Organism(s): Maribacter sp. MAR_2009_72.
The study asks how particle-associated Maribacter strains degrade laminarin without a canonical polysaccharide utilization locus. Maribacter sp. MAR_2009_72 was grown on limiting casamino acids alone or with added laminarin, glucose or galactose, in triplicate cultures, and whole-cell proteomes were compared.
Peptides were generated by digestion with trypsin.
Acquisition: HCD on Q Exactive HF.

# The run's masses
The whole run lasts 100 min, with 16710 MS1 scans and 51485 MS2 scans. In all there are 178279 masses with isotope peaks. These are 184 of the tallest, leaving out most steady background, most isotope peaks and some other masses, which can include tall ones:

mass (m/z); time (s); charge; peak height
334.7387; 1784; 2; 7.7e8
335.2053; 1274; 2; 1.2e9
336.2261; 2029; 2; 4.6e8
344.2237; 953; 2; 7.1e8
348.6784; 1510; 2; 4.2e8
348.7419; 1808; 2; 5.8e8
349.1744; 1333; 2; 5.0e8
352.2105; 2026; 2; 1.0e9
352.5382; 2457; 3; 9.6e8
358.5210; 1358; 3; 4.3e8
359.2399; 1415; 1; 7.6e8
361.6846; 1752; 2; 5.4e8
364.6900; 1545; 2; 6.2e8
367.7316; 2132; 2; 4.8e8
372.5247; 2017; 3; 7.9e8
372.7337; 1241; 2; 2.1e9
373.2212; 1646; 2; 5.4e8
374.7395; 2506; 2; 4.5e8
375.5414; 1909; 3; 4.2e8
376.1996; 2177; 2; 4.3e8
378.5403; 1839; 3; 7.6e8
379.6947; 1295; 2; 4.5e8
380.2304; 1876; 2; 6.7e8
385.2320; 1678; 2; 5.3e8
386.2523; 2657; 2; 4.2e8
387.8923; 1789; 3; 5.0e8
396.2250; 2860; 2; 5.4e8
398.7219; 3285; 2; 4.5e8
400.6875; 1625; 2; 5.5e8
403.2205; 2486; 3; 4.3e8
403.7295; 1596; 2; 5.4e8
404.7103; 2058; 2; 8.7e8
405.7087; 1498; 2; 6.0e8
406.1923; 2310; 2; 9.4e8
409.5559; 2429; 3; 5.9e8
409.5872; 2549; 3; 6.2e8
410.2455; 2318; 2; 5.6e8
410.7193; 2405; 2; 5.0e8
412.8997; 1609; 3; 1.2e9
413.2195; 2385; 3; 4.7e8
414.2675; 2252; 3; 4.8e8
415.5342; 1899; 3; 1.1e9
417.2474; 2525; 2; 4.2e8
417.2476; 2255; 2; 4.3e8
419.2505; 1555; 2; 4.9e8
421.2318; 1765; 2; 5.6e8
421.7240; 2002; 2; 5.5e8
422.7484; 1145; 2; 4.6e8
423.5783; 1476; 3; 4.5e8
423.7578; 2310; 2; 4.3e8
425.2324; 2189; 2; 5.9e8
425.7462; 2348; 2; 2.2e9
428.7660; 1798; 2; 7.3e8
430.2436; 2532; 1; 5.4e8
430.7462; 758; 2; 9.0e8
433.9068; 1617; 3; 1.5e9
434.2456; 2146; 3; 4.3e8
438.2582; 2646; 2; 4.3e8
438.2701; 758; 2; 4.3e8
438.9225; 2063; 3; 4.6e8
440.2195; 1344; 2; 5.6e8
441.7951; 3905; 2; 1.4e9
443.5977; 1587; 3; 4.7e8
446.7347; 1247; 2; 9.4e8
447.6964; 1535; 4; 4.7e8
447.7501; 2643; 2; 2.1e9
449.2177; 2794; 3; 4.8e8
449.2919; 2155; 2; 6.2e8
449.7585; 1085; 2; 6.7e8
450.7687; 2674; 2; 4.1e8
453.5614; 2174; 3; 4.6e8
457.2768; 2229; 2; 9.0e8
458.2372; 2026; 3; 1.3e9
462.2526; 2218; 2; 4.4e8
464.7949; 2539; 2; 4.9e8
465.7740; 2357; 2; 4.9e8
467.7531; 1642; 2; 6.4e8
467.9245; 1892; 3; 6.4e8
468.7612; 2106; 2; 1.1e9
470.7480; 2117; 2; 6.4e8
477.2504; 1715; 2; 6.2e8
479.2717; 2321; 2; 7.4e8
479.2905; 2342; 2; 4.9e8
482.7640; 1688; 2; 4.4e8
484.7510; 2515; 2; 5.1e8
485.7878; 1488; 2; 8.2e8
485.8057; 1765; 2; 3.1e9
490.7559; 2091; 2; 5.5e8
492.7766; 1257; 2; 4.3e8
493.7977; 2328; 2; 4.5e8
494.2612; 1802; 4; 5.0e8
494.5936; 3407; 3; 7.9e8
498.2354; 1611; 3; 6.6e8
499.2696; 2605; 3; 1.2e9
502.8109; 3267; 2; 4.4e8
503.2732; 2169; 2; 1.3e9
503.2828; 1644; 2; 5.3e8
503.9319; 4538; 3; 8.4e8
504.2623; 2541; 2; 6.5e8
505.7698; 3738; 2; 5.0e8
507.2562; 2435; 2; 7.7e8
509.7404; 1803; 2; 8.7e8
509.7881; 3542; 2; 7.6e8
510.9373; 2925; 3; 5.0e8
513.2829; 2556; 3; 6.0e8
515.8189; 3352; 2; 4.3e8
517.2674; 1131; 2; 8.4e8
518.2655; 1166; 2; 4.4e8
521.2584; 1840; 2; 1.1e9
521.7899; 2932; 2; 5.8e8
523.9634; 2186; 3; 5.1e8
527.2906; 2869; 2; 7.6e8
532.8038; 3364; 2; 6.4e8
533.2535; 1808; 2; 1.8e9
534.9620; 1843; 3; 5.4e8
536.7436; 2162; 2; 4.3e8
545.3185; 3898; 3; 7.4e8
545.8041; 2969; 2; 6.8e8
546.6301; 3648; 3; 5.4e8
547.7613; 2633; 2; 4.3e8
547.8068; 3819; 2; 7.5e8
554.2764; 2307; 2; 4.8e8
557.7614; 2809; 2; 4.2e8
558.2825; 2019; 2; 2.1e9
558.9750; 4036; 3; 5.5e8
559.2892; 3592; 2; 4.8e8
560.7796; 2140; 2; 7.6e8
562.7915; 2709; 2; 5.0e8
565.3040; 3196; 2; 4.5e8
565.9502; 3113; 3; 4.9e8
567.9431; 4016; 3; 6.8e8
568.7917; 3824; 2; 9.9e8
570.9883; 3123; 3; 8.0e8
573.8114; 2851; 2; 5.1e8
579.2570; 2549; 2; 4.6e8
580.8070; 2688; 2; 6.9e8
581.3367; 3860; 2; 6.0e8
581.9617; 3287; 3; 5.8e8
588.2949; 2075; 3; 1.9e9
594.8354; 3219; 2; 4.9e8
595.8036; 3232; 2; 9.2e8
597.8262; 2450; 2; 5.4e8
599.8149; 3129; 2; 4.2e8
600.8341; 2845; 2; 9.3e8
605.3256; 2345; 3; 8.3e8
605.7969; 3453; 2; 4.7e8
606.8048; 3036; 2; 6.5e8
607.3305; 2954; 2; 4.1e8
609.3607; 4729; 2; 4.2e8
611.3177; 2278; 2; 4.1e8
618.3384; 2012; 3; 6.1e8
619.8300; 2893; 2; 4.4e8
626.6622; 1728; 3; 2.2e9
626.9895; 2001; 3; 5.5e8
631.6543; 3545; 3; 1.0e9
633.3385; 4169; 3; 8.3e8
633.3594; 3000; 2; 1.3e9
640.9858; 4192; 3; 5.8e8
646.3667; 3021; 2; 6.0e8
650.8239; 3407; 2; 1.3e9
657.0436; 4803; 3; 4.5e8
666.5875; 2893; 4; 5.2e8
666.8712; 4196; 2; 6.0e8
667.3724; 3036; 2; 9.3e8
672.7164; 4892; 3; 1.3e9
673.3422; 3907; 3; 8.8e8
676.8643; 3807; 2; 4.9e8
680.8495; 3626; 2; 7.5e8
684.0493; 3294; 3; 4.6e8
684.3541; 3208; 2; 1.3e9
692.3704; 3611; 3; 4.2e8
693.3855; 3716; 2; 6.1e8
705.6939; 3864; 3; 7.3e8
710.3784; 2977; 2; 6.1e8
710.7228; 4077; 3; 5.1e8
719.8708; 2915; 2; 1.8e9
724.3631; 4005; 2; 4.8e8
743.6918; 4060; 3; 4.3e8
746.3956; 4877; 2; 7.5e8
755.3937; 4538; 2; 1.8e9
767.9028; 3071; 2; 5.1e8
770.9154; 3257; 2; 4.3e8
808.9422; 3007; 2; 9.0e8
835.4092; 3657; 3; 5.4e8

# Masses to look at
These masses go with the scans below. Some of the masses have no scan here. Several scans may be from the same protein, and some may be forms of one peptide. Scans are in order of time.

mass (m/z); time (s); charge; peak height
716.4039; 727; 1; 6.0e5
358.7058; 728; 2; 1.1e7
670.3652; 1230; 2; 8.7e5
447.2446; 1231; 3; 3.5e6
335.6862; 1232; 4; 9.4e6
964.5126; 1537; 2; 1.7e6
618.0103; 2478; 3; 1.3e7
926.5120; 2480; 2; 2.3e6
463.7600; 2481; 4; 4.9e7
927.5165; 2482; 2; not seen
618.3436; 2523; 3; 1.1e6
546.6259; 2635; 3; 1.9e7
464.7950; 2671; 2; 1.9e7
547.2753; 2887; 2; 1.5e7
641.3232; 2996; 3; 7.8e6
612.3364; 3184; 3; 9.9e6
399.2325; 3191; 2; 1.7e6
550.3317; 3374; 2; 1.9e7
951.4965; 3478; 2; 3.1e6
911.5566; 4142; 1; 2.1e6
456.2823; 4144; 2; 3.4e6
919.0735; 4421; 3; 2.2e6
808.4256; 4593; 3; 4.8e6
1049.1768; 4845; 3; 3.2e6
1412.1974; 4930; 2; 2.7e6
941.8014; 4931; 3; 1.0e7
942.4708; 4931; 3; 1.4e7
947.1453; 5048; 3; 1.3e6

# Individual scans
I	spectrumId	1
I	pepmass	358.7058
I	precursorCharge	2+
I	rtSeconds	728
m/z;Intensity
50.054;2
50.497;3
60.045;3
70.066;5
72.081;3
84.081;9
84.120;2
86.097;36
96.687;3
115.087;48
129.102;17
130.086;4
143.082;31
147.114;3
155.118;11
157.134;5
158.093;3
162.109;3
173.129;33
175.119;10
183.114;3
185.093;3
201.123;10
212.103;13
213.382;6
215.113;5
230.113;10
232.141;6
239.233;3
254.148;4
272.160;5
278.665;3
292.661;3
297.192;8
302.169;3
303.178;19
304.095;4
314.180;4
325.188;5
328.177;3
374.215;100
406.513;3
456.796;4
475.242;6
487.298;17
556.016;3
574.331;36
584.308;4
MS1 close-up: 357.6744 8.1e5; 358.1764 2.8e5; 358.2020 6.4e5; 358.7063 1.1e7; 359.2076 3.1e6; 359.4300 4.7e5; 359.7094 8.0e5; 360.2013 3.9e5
Hits: {"AASIAAGR": "99%"}
Source protein: Acyl-CoA hydrolase (SAMN05192540_1230, A0A1H4L924, Maribacter dokdonensis)
Annotated peaks: 60.045 is imm S; 86.097 is imm L/I; 115.087 is a2; 143.082 is b2; 158.093 is y1-NH3; 173.129 is internal-SI-CO; 175.119 is y1; 183.114 is internal-SI-H2O; 201.123 is internal-SI; 212.103 is b3-H2O; 215.113 is y2-NH3; 230.113 is b3; 232.141 is y2; 254.148 is internal-ASI-H2O; 272.160 is internal-ASI; 278.665 is y6-H2O++; 303.178 is y3; 314.180 is y7-H2O++; 325.188 is b4-H2O; 374.215 is y4; 487.298 is y5; 574.331 is y6

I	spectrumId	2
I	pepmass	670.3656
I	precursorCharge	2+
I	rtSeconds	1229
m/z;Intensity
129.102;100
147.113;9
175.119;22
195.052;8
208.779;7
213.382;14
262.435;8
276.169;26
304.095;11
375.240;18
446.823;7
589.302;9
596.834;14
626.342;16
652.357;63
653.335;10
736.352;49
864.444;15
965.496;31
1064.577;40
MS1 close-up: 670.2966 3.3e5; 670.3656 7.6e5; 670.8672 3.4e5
Hits: {"FKVTKPYAEEK": "99%"}
Annotated peaks: 129.102 is y1-H2O; 147.113 is y1; 276.169 is b2; 375.240 is b3; 596.834 is y10++; 736.352 is y6; 864.444 is y7; 965.496 is y8; 1064.577 is b9

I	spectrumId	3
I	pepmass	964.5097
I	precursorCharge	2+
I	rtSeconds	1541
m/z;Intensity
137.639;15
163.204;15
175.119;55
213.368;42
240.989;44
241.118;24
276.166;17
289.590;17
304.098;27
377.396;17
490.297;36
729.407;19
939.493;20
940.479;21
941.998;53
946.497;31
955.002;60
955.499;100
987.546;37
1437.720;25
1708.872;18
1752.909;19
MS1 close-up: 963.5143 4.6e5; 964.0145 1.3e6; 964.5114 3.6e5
Hits: unidentified

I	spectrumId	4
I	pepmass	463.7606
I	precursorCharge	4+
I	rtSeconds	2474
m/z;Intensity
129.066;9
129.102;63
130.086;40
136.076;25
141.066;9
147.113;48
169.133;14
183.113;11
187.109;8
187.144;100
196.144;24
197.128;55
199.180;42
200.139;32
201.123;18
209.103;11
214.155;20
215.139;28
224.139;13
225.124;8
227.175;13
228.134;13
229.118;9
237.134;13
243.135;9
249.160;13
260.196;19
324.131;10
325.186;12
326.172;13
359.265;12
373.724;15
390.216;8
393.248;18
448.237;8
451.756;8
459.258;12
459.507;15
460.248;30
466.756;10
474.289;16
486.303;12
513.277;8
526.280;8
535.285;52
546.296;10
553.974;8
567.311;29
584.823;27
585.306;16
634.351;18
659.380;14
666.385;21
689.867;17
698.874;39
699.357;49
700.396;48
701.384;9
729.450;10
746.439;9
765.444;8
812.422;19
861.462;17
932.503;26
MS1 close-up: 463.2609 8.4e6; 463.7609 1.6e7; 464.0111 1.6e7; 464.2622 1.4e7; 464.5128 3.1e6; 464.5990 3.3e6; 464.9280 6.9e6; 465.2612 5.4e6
Hits: {"QLTIEVVHADGSKDVIK": "99%"}
Annotated peaks: 129.102 is y1-H2O; 130.086 is y1-NH3; 147.113 is y1; 187.144 is internal-LT-CO; 197.128 is internal-LT-H2O; 201.123 is internal-EV-CO; 209.103 is internal-HA; 214.155 is a2; 215.139 is internal-LT; 224.139 is b2-H2O; 225.124 is b2-NH3; 229.118 is internal-EV; 237.134 is internal-VH; 243.135 is internal-IE; 260.196 is y2; 324.131 is internal-HAD; 325.186 is b3-H2O; 326.172 is b3-NH3; 359.265 is y3; 373.724 is y7++; 390.216 is y11+++; 451.756 is b8-H2O++; 459.258 is parent-H2O++++; 459.507 is parent-NH3++++; 460.248 is b13+++; 466.756 is y9++; 474.289 is y4; 526.280 is y10-H2O++; 535.285 is y10++; 567.311 is b5-H2O; 584.823 is y11++; 634.351 is y12++; 666.385 is b6-H2O; 689.867 is b13++; 698.874 is y13++; 746.439 is y7; 765.444 is b7-H2O; 861.462 is y8; 932.503 is y9

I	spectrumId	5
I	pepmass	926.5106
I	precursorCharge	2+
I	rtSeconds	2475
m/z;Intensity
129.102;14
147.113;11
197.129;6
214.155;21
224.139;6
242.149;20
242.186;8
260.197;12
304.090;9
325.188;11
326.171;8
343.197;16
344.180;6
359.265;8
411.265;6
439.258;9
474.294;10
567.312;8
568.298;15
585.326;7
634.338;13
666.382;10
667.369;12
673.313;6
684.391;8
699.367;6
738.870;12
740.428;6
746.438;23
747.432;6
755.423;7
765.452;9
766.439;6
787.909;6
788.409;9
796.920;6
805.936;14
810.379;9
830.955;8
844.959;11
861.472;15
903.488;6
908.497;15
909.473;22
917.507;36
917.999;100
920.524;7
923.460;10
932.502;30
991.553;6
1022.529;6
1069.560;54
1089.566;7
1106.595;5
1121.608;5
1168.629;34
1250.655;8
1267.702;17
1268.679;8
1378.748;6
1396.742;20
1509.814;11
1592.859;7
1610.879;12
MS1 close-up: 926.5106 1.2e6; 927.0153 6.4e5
Same neutral mass as scan 4, at another charge and at about the same time. Shared peaks include scan 4's y1, y2, y3, y4, y7, y8 and y9.
Hits: {"QLTIEVVHADGSKDVIK": "99%"}
Annotated peaks: 129.102 is y1-H2O; 147.113 is y1; 214.155 is a2; 224.139 is b2-H2O; 242.149 is b2; 242.186 is y2-H2O; 260.197 is y2; 325.188 is b3-H2O; 326.171 is b3-NH3; 343.197 is b3; 344.180 is internal-TIE; 359.265 is y3; 439.258 is b4-NH3; 474.294 is y4; 567.312 is b5-H2O; 568.298 is b5-NH3; 585.326 is b5; 666.382 is b6-H2O; 667.369 is b6-NH3; 684.391 is b6; 738.870 is b14-NH3++; 746.438 is y7; 755.423 is y14++; 765.452 is b7-H2O; 766.439 is b7-NH3; 787.909 is b15-H2O++; 788.409 is b15-NH3++; 796.920 is b15++; 805.936 is y15++; 844.959 is b16-NH3++; 861.472 is y8; 903.488 is b8-NH3; 917.507 is parent-H2O++; 917.999 is parent-NH3++; 920.524 is b8; 932.502 is y9; 991.553 is b9; 1069.560 is y10; 1089.566 is b10-NH3; 1106.595 is b10; 1168.629 is y11; 1250.655 is b12; 1267.702 is y12; 1378.748 is b13; 1396.742 is y13; 1509.814 is y14; 1610.879 is y15

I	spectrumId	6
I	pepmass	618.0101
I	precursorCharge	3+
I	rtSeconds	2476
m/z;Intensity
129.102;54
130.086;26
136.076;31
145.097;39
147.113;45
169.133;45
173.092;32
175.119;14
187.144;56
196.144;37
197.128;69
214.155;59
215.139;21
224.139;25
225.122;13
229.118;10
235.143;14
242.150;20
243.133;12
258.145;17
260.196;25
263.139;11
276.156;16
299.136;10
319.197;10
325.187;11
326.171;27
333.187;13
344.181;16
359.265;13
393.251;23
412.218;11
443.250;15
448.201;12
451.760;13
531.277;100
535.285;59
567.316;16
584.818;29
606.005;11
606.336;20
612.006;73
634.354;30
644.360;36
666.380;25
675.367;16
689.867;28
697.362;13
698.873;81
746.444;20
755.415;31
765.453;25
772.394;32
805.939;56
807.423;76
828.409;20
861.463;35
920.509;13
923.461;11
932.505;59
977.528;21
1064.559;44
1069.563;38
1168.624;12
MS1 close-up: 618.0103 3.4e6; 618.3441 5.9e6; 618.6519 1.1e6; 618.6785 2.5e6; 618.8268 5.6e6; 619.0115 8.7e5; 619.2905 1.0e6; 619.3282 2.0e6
Same neutral mass as scan 5, at another charge and at about the same time. Shared peaks include that scan's y3, y7, y8, y9, y10, y11, y14++ and y15++.
Hits: {"QLTIEVVHADGSKDVIK": "99%"}
Annotated peaks: 129.102 is y1-H2O; 130.086 is y1-NH3; 147.113 is y1; 187.144 is internal-LT-CO; 197.128 is internal-LT-H2O; 214.155 is a2; 215.139 is internal-LT; 224.139 is b2-H2O; 225.122 is b2-NH3; 229.118 is internal-EV; 242.150 is b2; 243.133 is internal-IE; 260.196 is y2; 325.187 is b3-H2O; 326.171 is b3-NH3; 344.181 is internal-TIE; 359.265 is y3; 443.250 is internal-TIEV; 451.760 is b8-H2O++; 535.285 is y10++; 567.316 is b5-H2O; 584.818 is y11++; 612.006 is parent-H2O+++; 634.354 is y12++; 666.380 is b6-H2O; 689.867 is b13++; 698.873 is y13++; 746.444 is y7; 755.415 is y14++; 765.453 is b7-H2O; 805.939 is y15++; 861.463 is y8; 920.509 is b8; 932.505 is y9; 1069.563 is y10; 1168.624 is y11
Looks chimeric with: TASGLYIPDTAK, charge 2, m/z 618.83; its peaks: 173.092 is b2; 319.197 is y3; 531.277 is y5; 644.360 is y6; 807.423 is y7; 977.528 is y9; 1064.559 is y10

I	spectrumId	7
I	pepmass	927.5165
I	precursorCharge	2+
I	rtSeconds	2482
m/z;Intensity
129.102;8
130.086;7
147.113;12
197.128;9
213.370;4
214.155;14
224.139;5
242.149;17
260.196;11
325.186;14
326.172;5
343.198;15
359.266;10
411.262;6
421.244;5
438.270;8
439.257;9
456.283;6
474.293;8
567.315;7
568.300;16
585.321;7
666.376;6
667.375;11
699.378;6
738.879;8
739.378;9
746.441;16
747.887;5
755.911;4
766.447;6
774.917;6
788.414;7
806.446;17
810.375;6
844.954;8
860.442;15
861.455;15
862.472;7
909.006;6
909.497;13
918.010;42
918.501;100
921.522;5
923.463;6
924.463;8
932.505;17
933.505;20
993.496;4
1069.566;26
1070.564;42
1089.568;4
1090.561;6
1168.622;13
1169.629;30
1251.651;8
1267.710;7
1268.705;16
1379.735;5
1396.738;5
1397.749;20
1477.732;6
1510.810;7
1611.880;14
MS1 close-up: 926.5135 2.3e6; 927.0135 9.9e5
Hits: {"QLTIEVVHADGSKDVIK picked at isotope +2": "99%"}
Annotated peaks: 129.102 is y1-H2O; 130.086 is y1-NH3; 147.113 is y1; 214.155 is a2; 224.139 is b2-H2O; 242.149 is b2; 260.196 is y2; 325.186 is b3-H2O; 326.172 is b3-NH3; 343.198 is b3; 359.266 is y3; 438.270 is b4-H2O; 439.257 is b4-NH3; 456.283 is b4; 474.293 is y4; 567.315 is b5-H2O; 568.300 is b5-NH3; 585.321 is b5; 666.376 is b6-H2O; 667.375 is b6-NH3; 738.879 is b14-NH3++; 739.378 is b14-NH3++ isotope; 746.441 is y7; 766.447 is b7-NH3; 788.414 is b15-NH3++; 844.954 is b16-NH3++; 861.455 is y8; 862.472 is y16++; 918.010 is parent-NH3++; 932.505 is y9; 933.505 is y9 isotope; 1069.566 is y10; 1070.564 is y10 isotope; 1089.568 is b10-NH3; 1168.622 is y11; 1169.629 is y11 isotope; 1267.710 is y12; 1268.705 is y12 isotope; 1379.735 is y13-NH3; 1396.738 is y13; 1397.749 is y13 isotope

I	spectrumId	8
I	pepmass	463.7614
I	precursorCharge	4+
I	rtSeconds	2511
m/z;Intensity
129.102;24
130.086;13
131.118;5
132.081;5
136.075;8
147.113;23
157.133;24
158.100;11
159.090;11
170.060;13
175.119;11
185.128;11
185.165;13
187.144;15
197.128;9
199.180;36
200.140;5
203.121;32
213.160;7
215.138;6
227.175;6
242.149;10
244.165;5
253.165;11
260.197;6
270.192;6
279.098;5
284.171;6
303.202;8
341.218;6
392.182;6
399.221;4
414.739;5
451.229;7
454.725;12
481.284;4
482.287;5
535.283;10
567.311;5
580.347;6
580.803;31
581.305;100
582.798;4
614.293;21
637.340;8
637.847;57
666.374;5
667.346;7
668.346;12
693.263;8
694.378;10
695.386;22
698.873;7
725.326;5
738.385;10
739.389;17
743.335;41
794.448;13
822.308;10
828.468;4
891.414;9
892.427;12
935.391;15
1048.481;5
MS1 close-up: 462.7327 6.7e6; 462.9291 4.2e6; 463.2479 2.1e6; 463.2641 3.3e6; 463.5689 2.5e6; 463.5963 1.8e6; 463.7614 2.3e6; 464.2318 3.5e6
The same precursor as scan 4. Recurring here: scan 4's y1, y2, y10++ and y13++.
Hits: {"QLTIEVVHADGSKDVIK": "90%"}
Annotated peaks: 129.102 is y1-H2O; 130.086 is y1-NH3; 147.113 is y1; 242.149 is b2; 260.197 is y2; 535.283 is y10++; 567.311 is b5-H2O; 666.374 is b6-H2O; 698.873 is y13++

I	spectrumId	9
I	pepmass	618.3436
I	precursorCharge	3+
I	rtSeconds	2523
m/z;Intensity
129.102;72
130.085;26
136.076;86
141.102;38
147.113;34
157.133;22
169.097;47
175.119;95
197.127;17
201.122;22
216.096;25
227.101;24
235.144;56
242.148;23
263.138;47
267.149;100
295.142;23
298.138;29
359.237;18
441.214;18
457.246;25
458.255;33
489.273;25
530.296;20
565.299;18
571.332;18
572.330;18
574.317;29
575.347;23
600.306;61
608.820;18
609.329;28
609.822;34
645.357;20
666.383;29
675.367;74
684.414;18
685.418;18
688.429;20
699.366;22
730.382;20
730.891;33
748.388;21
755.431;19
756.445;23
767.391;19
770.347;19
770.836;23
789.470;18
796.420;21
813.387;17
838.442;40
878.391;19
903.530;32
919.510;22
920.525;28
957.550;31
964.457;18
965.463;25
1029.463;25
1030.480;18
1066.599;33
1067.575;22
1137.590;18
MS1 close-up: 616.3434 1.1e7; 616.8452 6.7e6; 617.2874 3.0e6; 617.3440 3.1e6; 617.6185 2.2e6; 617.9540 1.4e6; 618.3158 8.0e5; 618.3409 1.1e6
Hits: {"VYIQPASHGTGVIAGGAVR": "25%", "QLTIEVVHADGSKDVIK picked at isotope +1": "25%"}
Different peptides fit this precursor.
Source protein: Small ribosomal subunit protein uS5 (rpsE, A0A1H4NCK1, Maribacter dokdonensis), if the peptide is right
Annotated peaks (top candidate): 136.076 is imm Y; 175.119 is y1; 216.096 is internal-GTG; 235.144 is a2; 242.148 is internal-IAG; 263.138 is b2; 675.367 is y15++; 957.550 is y11

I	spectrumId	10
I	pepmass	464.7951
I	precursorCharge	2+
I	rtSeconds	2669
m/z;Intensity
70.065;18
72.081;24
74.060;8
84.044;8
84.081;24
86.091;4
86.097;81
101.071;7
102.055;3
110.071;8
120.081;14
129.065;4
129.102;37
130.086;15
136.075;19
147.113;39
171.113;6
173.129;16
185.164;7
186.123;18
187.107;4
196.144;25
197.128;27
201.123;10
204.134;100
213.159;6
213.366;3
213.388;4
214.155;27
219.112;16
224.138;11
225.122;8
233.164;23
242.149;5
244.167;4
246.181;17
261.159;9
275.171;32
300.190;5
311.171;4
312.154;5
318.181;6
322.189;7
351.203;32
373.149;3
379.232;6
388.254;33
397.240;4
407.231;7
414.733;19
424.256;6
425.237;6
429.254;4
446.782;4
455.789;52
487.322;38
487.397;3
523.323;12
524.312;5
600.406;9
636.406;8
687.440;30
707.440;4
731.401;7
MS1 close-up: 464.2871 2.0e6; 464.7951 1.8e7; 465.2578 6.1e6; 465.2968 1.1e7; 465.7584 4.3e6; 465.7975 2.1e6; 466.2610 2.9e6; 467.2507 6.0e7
Hits: {"QLSLVLAGK": "99%"}
Source protein: Acyl-CoA hydrolase (SAMN05192540_1230, A0A1H4L924, Maribacter dokdonensis)
Annotated peaks: 72.081 is imm V; 84.044 is imm Q-NH3; 84.081 is imm K-NH3; 86.097 is imm L/I; 101.071 is a1; 129.065 is internal-AG; 129.102 is y1-H2O; 130.086 is y1-NH3; 147.113 is y1; 173.129 is internal-LS-CO; 185.164 is internal-LV-CO; 186.123 is y2-H2O; 187.107 is y2-NH3; 201.123 is internal-LS; 204.134 is y2; 213.159 is internal-LV; 214.155 is a2; 224.138 is b2-H2O; 225.122 is b2-NH3; 242.149 is b2; 244.167 is y5++; 275.171 is y3; 300.190 is internal-SLV; 311.171 is b3-H2O; 312.154 is b3-NH3; 388.254 is y4; 424.256 is b4-H2O; 425.237 is b4-NH3; 455.789 is parent-H2O++; 487.322 is y5; 523.323 is b5-H2O; 524.312 is b5-NH3; 600.406 is y6; 636.406 is b6-H2O; 687.440 is y7; 707.440 is b7-H2O

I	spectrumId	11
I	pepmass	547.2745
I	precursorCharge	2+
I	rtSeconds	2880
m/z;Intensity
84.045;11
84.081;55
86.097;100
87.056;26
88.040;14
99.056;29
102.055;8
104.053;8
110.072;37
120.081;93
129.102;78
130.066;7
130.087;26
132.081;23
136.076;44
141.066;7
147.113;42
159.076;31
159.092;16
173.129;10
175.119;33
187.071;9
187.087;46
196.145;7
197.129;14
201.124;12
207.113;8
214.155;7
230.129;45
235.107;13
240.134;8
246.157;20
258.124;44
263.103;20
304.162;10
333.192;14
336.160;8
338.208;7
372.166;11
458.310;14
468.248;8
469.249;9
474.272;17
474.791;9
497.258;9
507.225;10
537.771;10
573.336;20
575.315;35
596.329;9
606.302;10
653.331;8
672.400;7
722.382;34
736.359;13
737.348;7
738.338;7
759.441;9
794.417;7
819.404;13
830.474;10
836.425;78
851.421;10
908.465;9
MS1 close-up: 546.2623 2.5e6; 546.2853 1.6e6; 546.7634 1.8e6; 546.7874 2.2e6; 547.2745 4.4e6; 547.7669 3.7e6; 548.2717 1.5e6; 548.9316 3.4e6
Hits: {"AWNFTAVER": "99%"}
Source protein: Ketosteroid isomerase homolog (SAMN05192545_3110, A0ABY0UVK5, Maribacter dokdonensis)
Annotated peaks: 84.045 is imm E-H2O; 87.056 is imm N; 102.055 is imm E; 120.081 is imm F; 159.092 is imm W; 175.119 is y1; 230.129 is a2; 258.124 is b2; 304.162 is y2; 372.166 is b3; 474.272 is y4; 575.315 is y5; 722.382 is y6; 819.404 is y7-NH3; 836.425 is y7

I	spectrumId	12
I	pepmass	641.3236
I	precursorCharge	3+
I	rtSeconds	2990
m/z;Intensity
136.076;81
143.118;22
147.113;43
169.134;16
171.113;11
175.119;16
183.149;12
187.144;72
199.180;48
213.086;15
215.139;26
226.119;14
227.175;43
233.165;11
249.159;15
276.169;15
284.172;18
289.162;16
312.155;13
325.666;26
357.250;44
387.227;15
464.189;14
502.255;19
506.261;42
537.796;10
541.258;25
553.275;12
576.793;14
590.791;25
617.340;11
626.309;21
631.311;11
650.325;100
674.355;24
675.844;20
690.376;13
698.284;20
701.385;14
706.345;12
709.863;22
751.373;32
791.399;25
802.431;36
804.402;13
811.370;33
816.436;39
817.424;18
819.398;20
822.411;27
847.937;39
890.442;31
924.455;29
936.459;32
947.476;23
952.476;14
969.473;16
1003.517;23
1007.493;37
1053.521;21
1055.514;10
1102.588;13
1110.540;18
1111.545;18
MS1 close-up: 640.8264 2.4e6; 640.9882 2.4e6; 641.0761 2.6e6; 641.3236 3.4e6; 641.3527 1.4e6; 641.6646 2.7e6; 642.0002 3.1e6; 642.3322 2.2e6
Hits: no confident match

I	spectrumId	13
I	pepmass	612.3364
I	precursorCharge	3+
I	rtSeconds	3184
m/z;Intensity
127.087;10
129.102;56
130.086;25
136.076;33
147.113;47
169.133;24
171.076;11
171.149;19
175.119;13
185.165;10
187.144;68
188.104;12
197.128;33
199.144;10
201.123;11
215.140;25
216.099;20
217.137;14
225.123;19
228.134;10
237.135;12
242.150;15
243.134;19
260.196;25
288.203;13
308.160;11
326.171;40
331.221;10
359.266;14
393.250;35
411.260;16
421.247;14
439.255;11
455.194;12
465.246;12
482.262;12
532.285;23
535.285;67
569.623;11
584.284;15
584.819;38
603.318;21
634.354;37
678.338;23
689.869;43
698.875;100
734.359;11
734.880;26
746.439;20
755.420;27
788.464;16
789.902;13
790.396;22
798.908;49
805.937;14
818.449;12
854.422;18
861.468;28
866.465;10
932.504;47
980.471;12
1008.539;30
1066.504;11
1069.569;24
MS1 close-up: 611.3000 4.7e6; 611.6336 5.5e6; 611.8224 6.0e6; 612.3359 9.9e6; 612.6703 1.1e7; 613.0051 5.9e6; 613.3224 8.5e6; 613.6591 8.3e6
Compared with scan 5, this peptide measures about 17.02 Da lighter. Shared peaks include that scan's y2, y3, y7, y8, y9, y10, y14++ and y15++. Moved by the same mass: scan 5's b2 to 225.123, b3 to 326.171.
Hits: {"[-17.0265]-QLTIEVVHADGSKDVIK": "99%"}
Annotated peaks: 129.102 is y1-H2O; 130.086 is y1-NH3; 147.113 is y1; 171.149 is internal-VV-CO; 187.144 is internal-LT-CO; 197.128 is a2; 199.144 is internal-VV; 215.140 is internal-LT; 225.123 is b2; 237.135 is internal-VH; 243.134 is internal-IE; 260.196 is y2; 308.160 is b3-H2O; 326.171 is b3; 359.266 is y3; 411.260 is a4; 421.247 is b4-H2O; 439.255 is b4; 465.246 is internal-EVVH; 535.285 is y10++; 584.819 is y11++; 634.354 is y12++; 689.869 is y13-H2O++; 698.875 is y13++; 746.439 is y7; 755.420 is y14++; 805.937 is y15++; 861.468 is y8; 932.504 is y9; 1069.569 is y10

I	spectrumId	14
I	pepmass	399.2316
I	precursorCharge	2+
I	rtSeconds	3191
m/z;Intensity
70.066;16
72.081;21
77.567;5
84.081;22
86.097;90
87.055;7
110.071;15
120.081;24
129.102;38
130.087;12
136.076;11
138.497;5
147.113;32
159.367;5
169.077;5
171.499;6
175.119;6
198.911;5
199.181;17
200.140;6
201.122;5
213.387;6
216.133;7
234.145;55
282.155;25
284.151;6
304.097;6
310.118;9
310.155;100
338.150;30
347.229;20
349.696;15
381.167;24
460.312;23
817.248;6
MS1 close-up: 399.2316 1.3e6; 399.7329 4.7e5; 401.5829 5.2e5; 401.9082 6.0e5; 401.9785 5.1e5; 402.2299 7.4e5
Hits: {"HEALISK": "60%"}
Source protein: Recombinase family protein (V1I91_19060, A0ABU7IYV5, Maribacter cobaltidurans), if the peptide is right
Annotated peaks: 84.081 is imm K-NH3; 86.097 is imm L/I; 110.071 is imm H; 129.102 is y1-H2O; 130.087 is y1-NH3; 147.113 is y1; 201.122 is internal-IS; 216.133 is y2-H2O; 234.145 is y2; 338.150 is b3; 347.229 is y3; 460.312 is y4

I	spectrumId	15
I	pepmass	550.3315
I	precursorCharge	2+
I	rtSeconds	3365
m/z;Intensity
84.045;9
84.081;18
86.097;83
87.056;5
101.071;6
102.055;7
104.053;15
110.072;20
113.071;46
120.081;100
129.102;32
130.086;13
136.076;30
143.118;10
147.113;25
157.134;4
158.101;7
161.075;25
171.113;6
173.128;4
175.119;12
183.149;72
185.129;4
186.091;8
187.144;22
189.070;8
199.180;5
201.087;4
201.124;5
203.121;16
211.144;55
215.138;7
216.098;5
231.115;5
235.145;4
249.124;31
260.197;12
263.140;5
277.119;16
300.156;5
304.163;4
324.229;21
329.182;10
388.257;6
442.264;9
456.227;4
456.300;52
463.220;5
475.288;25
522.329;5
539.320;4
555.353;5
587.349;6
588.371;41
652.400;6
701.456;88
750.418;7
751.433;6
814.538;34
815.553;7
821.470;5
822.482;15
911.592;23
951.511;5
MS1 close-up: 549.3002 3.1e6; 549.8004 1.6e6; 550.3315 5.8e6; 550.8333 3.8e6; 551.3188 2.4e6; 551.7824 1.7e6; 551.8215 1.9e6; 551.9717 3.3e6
Hits: {"GMPLLISGAIK": "99%"}
Source protein: Crp/Fnr family transcriptional regulator (V1I91_11570, A0ABU7IUT7, Maribacter cobaltidurans)
Annotated peaks: 84.081 is imm K-NH3; 86.097 is imm L/I; 104.053 is imm M; 129.102 is y1-H2O; 130.086 is y1-NH3; 147.113 is y1; 161.075 is a2; 189.070 is b2; 216.098 is internal-SGA; 260.197 is y2; 324.229 is internal-PLL; 329.182 is internal-ISGA; 388.257 is y4; 456.300 is y9++; 475.288 is y5; 588.371 is y6; 701.456 is y7; 814.538 is y8; 911.592 is y9

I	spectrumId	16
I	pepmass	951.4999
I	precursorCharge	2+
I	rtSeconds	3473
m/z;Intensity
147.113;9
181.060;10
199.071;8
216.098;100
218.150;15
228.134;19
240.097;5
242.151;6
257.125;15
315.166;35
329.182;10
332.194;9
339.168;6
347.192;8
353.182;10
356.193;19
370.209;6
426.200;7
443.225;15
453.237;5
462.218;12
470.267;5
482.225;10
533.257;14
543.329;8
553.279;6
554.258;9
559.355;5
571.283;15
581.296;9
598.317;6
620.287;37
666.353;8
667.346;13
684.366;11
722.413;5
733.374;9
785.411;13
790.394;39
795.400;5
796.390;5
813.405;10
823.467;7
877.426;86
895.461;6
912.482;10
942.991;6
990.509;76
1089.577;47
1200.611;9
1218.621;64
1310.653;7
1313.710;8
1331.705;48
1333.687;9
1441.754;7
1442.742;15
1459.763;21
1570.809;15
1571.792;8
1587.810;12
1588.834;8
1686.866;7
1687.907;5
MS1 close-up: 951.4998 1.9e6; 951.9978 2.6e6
Hits: {"SQVQQLEVISGLSADEAK": "90%"}
Annotated peaks: 147.113 is y1; 199.071 is b2-NH3; 216.098 is b2; 218.150 is y2; 228.134 is internal-QV; 242.151 is internal-QL; 257.125 is internal-QQ; 315.166 is b3; 329.182 is y3-H2O; 347.192 is y3; 356.193 is internal-QVQ; 370.209 is internal-QQL; 426.200 is b4-NH3; 443.225 is b4; 462.218 is y4; 533.257 is y5; 554.258 is b5-NH3; 571.283 is b5; 620.287 is y6; 666.353 is y13++; 667.346 is b6-NH3; 684.366 is b6; 733.374 is y7; 785.411 is y15-H2O++; 790.394 is y8; 795.400 is b7-H2O; 796.390 is b7-NH3; 813.405 is b7; 877.426 is y9; 912.482 is b8; 990.509 is y10; 1089.577 is y11; 1200.611 is y12-H2O; 1218.621 is y12; 1331.705 is y13; 1441.754 is y14-H2O; 1442.742 is y14-NH3; 1459.763 is y14; 1570.809 is y15-NH3; 1587.810 is y15

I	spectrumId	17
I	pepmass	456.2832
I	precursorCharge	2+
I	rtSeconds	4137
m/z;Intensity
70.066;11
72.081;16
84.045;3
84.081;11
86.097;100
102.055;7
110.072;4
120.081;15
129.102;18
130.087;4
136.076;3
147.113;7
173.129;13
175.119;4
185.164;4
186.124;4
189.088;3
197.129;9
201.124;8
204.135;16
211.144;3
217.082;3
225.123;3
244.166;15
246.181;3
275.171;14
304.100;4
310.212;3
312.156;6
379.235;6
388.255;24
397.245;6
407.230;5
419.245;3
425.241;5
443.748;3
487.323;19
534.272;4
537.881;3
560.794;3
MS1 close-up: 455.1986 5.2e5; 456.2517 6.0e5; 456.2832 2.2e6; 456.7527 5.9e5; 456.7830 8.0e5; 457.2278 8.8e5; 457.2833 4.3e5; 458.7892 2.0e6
Relative to scan 10, the neutral mass is about 17.02 Da lighter. Shared peaks include scan 10's y1, y2, y3, y4, y5 and y5++. Shifted by that mass: scan 10's b2 to 225.123.
Hits: {"[-17.0265]-QLSLVLAGK": "99%"}
Source protein: Acyl-CoA hydrolase (SAMN05192540_1230, A0A1H4L924, Maribacter dokdonensis)
Annotated peaks: 72.081 is imm V; 84.045 is a1; 84.081 is imm K-NH3; 86.097 is imm L/I; 129.102 is y1-H2O; 130.087 is y1-NH3; 147.113 is y1; 173.129 is internal-LS-CO; 186.124 is y2-H2O; 197.129 is a2; 201.124 is internal-LS; 204.135 is y2; 225.123 is b2; 244.166 is y5++; 275.171 is y3; 312.156 is b3; 388.255 is y4; 397.245 is a4; 407.230 is b4-H2O; 425.241 is b4; 487.323 is y5

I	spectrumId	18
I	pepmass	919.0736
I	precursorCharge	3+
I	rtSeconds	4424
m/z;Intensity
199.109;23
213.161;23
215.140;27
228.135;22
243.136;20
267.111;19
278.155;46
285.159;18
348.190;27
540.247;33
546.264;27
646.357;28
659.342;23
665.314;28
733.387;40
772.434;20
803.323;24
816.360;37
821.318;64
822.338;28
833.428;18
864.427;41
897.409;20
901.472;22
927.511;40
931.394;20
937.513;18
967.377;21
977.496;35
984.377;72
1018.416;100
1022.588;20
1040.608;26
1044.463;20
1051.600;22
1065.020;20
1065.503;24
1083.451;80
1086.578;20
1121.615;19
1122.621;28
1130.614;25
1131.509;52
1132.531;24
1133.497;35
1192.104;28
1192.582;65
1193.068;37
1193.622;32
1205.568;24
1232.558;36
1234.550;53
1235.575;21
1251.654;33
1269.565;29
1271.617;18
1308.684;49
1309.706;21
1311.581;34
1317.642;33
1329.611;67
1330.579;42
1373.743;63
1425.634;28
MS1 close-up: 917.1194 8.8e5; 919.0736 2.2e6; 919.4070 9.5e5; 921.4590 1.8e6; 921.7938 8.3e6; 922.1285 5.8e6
Hits: {"EHNYNYYVLDNPTISDFEFDMK picked at isotope +1": "98%"}
Annotated peaks: 267.111 is b2; 278.155 is y2; 540.247 is y4; 665.314 is y11++; 803.323 is b6-H2O; 816.360 is y6; 821.318 is b6; 931.394 is y7; 967.377 is b7-NH3; 984.377 is b7; 1018.416 is y8; 1083.451 is b8; 1131.509 is y9; 1232.558 is y10; 1235.575 is y20-H2O++; 1311.581 is b10; 1329.611 is y11; 1425.634 is b11

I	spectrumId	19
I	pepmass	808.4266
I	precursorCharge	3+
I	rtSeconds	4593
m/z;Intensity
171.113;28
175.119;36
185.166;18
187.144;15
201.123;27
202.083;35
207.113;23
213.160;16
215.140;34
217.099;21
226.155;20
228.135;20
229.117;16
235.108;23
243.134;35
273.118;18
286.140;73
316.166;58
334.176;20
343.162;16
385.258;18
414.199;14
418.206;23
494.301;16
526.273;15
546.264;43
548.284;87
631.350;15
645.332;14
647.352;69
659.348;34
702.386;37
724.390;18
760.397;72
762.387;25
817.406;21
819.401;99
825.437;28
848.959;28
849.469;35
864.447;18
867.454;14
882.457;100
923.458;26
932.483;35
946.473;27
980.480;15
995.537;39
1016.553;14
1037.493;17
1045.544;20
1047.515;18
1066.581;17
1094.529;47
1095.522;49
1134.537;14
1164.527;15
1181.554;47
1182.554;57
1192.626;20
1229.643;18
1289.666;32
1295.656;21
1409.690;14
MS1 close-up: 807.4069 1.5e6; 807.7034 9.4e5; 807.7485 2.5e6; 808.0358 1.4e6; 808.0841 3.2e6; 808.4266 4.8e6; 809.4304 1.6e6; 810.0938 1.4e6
Hits: {"FSVLYDPKLEYAIGTTESFIK picked at isotope +2": "99%"}
Annotated peaks: 207.113 is a2; 217.099 is b2-H2O; 235.108 is b2; 316.166 is b3-H2O; 334.176 is b3; 494.301 is y4; 631.350 is internal-PKLEY; 702.386 is internal-PKLEYA; 724.390 is y6; 825.437 is y7; 848.959 is y15++; 864.447 is y8-H2O; 882.457 is y8; 932.483 is b8-H2O; 995.537 is y9; 1066.581 is y10; 1192.626 is b10; 1229.643 is y11; 1409.690 is b12-NH3

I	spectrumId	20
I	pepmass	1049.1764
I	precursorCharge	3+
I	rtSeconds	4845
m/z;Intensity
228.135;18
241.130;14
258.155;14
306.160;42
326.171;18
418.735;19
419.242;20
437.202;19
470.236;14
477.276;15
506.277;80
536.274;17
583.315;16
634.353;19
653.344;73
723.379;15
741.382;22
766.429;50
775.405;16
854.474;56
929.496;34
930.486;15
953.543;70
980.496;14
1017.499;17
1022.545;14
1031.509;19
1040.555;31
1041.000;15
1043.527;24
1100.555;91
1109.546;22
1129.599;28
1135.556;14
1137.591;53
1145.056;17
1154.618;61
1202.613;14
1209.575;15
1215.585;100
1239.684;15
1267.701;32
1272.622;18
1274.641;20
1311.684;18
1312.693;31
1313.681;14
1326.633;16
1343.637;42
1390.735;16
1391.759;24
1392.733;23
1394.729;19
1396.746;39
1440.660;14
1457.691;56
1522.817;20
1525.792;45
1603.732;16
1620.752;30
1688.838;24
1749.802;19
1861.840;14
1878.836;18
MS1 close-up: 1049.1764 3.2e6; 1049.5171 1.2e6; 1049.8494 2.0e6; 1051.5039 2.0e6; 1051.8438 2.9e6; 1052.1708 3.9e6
Hits: {"TRPDLASLVSNIEEYNQDGNYLFSIMR": "99%"}
Annotated peaks: 228.135 is internal-NI; 241.130 is b2-NH3; 258.155 is b2; 306.160 is y2; 326.171 is internal-PDL; 418.735 is b8-H2O++; 419.242 is y3; 470.236 is b4; 477.276 is b9++; 506.277 is y4; 583.315 is b5; 634.353 is b12++; 653.344 is y5; 723.379 is b7-H2O; 741.382 is b7; 766.429 is y6; 854.474 is b8; 929.496 is y7; 953.543 is b9; 1043.527 is y8; 1100.555 is y9; 1137.591 is b11-NH3; 1154.618 is b11; 1215.585 is y10; 1267.701 is b12; 1326.633 is y11-NH3; 1343.637 is y11; 1396.746 is b13; 1440.660 is y12-NH3; 1457.691 is y12; 1525.792 is b14; 1603.732 is y13-NH3; 1620.752 is y13; 1688.838 is b15; 1749.802 is y14; 1878.836 is y15

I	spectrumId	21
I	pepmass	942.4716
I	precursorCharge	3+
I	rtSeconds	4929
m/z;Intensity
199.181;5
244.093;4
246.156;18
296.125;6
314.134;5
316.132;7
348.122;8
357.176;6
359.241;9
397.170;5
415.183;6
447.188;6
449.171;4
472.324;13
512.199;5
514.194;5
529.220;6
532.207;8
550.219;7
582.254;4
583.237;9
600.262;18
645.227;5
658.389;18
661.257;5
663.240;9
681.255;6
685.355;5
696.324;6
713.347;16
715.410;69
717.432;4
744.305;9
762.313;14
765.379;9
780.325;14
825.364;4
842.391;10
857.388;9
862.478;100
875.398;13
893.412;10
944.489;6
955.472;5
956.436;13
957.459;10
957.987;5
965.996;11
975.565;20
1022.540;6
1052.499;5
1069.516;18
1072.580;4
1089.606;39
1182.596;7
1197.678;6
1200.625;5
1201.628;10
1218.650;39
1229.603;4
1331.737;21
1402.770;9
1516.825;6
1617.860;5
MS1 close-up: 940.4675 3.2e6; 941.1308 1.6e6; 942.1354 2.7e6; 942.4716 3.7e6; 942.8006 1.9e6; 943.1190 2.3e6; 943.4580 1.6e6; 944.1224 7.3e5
Hits: {"TTMTDMVLPSETNALQ[+0.9840]NLFGGELLAR picked at isotope +2": "90%"}
Source protein: Acyl-CoA hydrolase (SAMN05192540_1230, A0A1H4L924, Maribacter dokdonensis)
Annotated peaks: 244.093 is internal-Q[+0.9840]N; 246.156 is y2; 296.125 is internal-PSE-H2O; 314.134 is internal-PSE; 316.132 is b3-H2O; 348.122 is internal-MTD; 357.176 is internal-LQ[+0.9840]N; 359.241 is y3; 415.183 is internal-PSET; 447.188 is internal-TDMV; 449.171 is internal-TMTD; 472.324 is y4; 532.207 is b5-H2O; 550.219 is b5; 600.262 is internal-PSETNA; 658.389 is y6; 681.255 is b6; 715.410 is y7; 762.313 is b7-H2O; 780.325 is b7; 862.478 is y8; 875.398 is b8-H2O; 893.412 is b8; 965.996 is y18++; 975.565 is y9; 1022.540 is y19++; 1072.580 is y10-NH3; 1089.606 is y10; 1201.628 is y11-NH3; 1218.650 is y11; 1331.737 is y12; 1402.770 is y13; 1516.825 is y14; 1617.860 is y15

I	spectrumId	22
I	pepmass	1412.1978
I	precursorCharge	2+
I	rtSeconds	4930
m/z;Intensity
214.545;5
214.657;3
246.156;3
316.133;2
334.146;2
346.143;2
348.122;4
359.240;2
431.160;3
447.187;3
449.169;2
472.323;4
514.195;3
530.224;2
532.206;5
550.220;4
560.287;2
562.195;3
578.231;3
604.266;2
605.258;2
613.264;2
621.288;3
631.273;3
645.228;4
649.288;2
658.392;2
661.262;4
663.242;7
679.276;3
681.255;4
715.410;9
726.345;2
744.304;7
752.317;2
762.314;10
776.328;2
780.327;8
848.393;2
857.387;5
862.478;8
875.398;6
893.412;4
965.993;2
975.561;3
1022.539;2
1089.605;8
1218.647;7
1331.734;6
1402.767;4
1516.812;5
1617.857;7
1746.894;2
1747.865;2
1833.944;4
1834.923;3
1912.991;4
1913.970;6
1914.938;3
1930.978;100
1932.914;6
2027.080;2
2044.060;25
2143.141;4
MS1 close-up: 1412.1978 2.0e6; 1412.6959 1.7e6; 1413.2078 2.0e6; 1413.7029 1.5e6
Hits: {"TTMTDMVLPSETNALQ[+0.9840]NLFGGELLAR": "90%", "TTMDTMVLPSETNALQ[+0.9840]NLFGGELLAR": "5%"}
These differ by one swap of neighbours.
Source protein: Acyl-CoA hydrolase (SAMN05192540_1230, A0A1H4L924, Maribacter dokdonensis)
Annotated peaks (top candidate): 246.156 is y2; 316.133 is b3-H2O; 334.146 is b3; 346.143 is internal-DMV; 348.122 is internal-MTD; 359.240 is y3; 447.187 is internal-TDMV; 449.169 is internal-TMTD; 472.323 is y4; 532.206 is b5-H2O; 550.220 is b5; 658.392 is y6; 663.242 is b6-H2O; 681.255 is b6; 715.410 is y7; 762.314 is b7-H2O; 780.327 is b7; 862.478 is y8; 875.398 is b8-H2O; 893.412 is b8; 965.993 is y18++; 975.561 is y9; 1022.539 is y19++; 1089.605 is y10; 1218.647 is y11; 1331.734 is y12; 1402.767 is y13; 1516.812 is y14; 1617.857 is y15; 1746.894 is y16; 1833.944 is y17; 1912.991 is y18-H2O; 1913.970 is y18-NH3; 1930.978 is y18; 2044.060 is y19; 2143.141 is y20

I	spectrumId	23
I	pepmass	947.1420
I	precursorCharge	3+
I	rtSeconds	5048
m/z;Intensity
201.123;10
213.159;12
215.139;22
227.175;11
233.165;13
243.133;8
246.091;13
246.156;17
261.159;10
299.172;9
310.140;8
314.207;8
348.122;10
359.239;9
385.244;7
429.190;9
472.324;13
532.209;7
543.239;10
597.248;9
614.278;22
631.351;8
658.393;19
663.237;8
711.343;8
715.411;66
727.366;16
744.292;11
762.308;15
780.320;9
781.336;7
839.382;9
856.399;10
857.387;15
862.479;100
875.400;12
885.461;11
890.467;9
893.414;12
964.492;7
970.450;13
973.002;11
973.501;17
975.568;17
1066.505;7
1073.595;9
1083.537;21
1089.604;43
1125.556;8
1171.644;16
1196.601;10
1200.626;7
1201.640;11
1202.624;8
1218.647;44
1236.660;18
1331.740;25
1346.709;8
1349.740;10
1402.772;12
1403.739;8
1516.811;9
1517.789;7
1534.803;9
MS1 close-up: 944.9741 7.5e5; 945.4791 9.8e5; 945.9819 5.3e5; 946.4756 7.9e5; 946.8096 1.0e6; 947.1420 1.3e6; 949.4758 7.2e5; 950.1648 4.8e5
Against scan 22, the neutral mass is about 16.02 Da heavier. The peaks in common include that scan's y7, y8, y9, y10, y11, y12, y13 and y14.
Hits: {"TTMTDM[+15.9949]VLPSETNALQ[+0.9840]NLFGGELLAR": "80%", "TTMTDMVLP[+15.9949]SETNALQNLFGGELLAR picked at isotope +1": "5%"}
Source protein: Acyl-CoA hydrolase (SAMN05192540_1230, A0A1H4L924, Maribacter dokdonensis)
Annotated peaks (top candidate): 213.159 is internal-VL; 215.139 is internal-LQ[+0.9840]-CO; 227.175 is internal-LL; 233.165 is internal-LF-CO; 243.133 is internal-LQ[+0.9840]; 246.156 is y2; 261.159 is internal-LF; 299.172 is internal-NAL; 348.122 is internal-MTD; 359.239 is y3; 472.324 is y4; 532.209 is b5-H2O; 658.393 is y6; 715.411 is y7; 862.479 is y8; 975.568 is y9; 1089.604 is y10; 1200.626 is y11-H2O; 1218.647 is y11; 1331.740 is y12; 1402.772 is y13; 1516.811 is y14

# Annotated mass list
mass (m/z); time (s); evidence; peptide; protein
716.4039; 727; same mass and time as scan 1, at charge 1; AASIAAGR; Acyl-CoA hydrolase (A0A1H4L924)
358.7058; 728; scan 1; AASIAAGR; Acyl-CoA hydrolase (A0A1H4L924)
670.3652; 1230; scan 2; FKVTKPYAEEK; -
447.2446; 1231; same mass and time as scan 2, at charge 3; FKVTKPYAEEK; -
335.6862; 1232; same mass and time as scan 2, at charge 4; FKVTKPYAEEK; -
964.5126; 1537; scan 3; unlabelled; -
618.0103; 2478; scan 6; QLTIEVVHADGSKDVIK; -
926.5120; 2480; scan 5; QLTIEVVHADGSKDVIK; -
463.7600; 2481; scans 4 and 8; QLTIEVVHADGSKDVIK; -
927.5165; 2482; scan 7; QLTIEVVHADGSKDVIK picked at isotope +2; -
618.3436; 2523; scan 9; VYIQPASHGTGVIAGGAVR (only a guess); rpsE, if the peptide is right
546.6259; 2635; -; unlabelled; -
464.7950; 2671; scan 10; QLSLVLAGK; Acyl-CoA hydrolase (A0A1H4L924)
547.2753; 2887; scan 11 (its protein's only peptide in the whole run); AWNFTAVER; Ketosteroid isomerase homolog (A0ABY0UVK5) (rests on one peptide)
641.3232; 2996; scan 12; unlabelled; -
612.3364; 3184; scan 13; [-17.0265]-QLTIEVVHADGSKDVIK; -
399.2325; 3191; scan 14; HEALISK (uncertain); Recombinase family protein (A0ABU7IYV5), if the peptide is right
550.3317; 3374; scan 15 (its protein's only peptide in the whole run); GMPLLISGAIK; Crp/Fnr family transcriptional regulator (A0ABU7IUT7) (rests on one peptide)
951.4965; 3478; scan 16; SQVQQLEVISGLSADEAK; -
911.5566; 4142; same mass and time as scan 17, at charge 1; [-17.0265]-QLSLVLAGK; Acyl-CoA hydrolase (A0A1H4L924)
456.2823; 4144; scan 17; [-17.0265]-QLSLVLAGK; Acyl-CoA hydrolase (A0A1H4L924)
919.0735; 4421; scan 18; EHNYNYYVLDNPTISDFEFDMK picked at isotope +1; -
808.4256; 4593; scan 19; FSVLYDPKLEYAIGTTESFIK picked at isotope +2; -
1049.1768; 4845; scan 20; TRPDLASLVSNIEEYNQDGNYLFSIMR; -
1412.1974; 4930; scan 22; TTMTDMVLPSETNALQ[+0.9840]NLFGGELLAR; Acyl-CoA hydrolase (A0A1H4L924)
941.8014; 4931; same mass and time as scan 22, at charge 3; TTMTDMVLPSETNALQ[+0.9840]NLFGGELLAR; Acyl-CoA hydrolase (A0A1H4L924)
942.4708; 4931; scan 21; TTMTDMVLPSETNALQ[+0.9840]NLFGGELLAR picked at isotope +2; Acyl-CoA hydrolase (A0A1H4L924)
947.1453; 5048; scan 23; TTMTDM[+15.9949]VLPSETNALQ[+0.9840]NLFGGELLAR (modification uncertain); Acyl-CoA hydrolase (A0A1H4L924)

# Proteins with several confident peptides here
- Scans 1, 10, 17, 21, 22 and 23: 3 peptides of Acyl-CoA hydrolase (SAMN05192540_1230, A0A1H4L924, Maribacter dokdonensis). These scans cover residues 11-36, 40-47 and 147-155 of its 170 residues.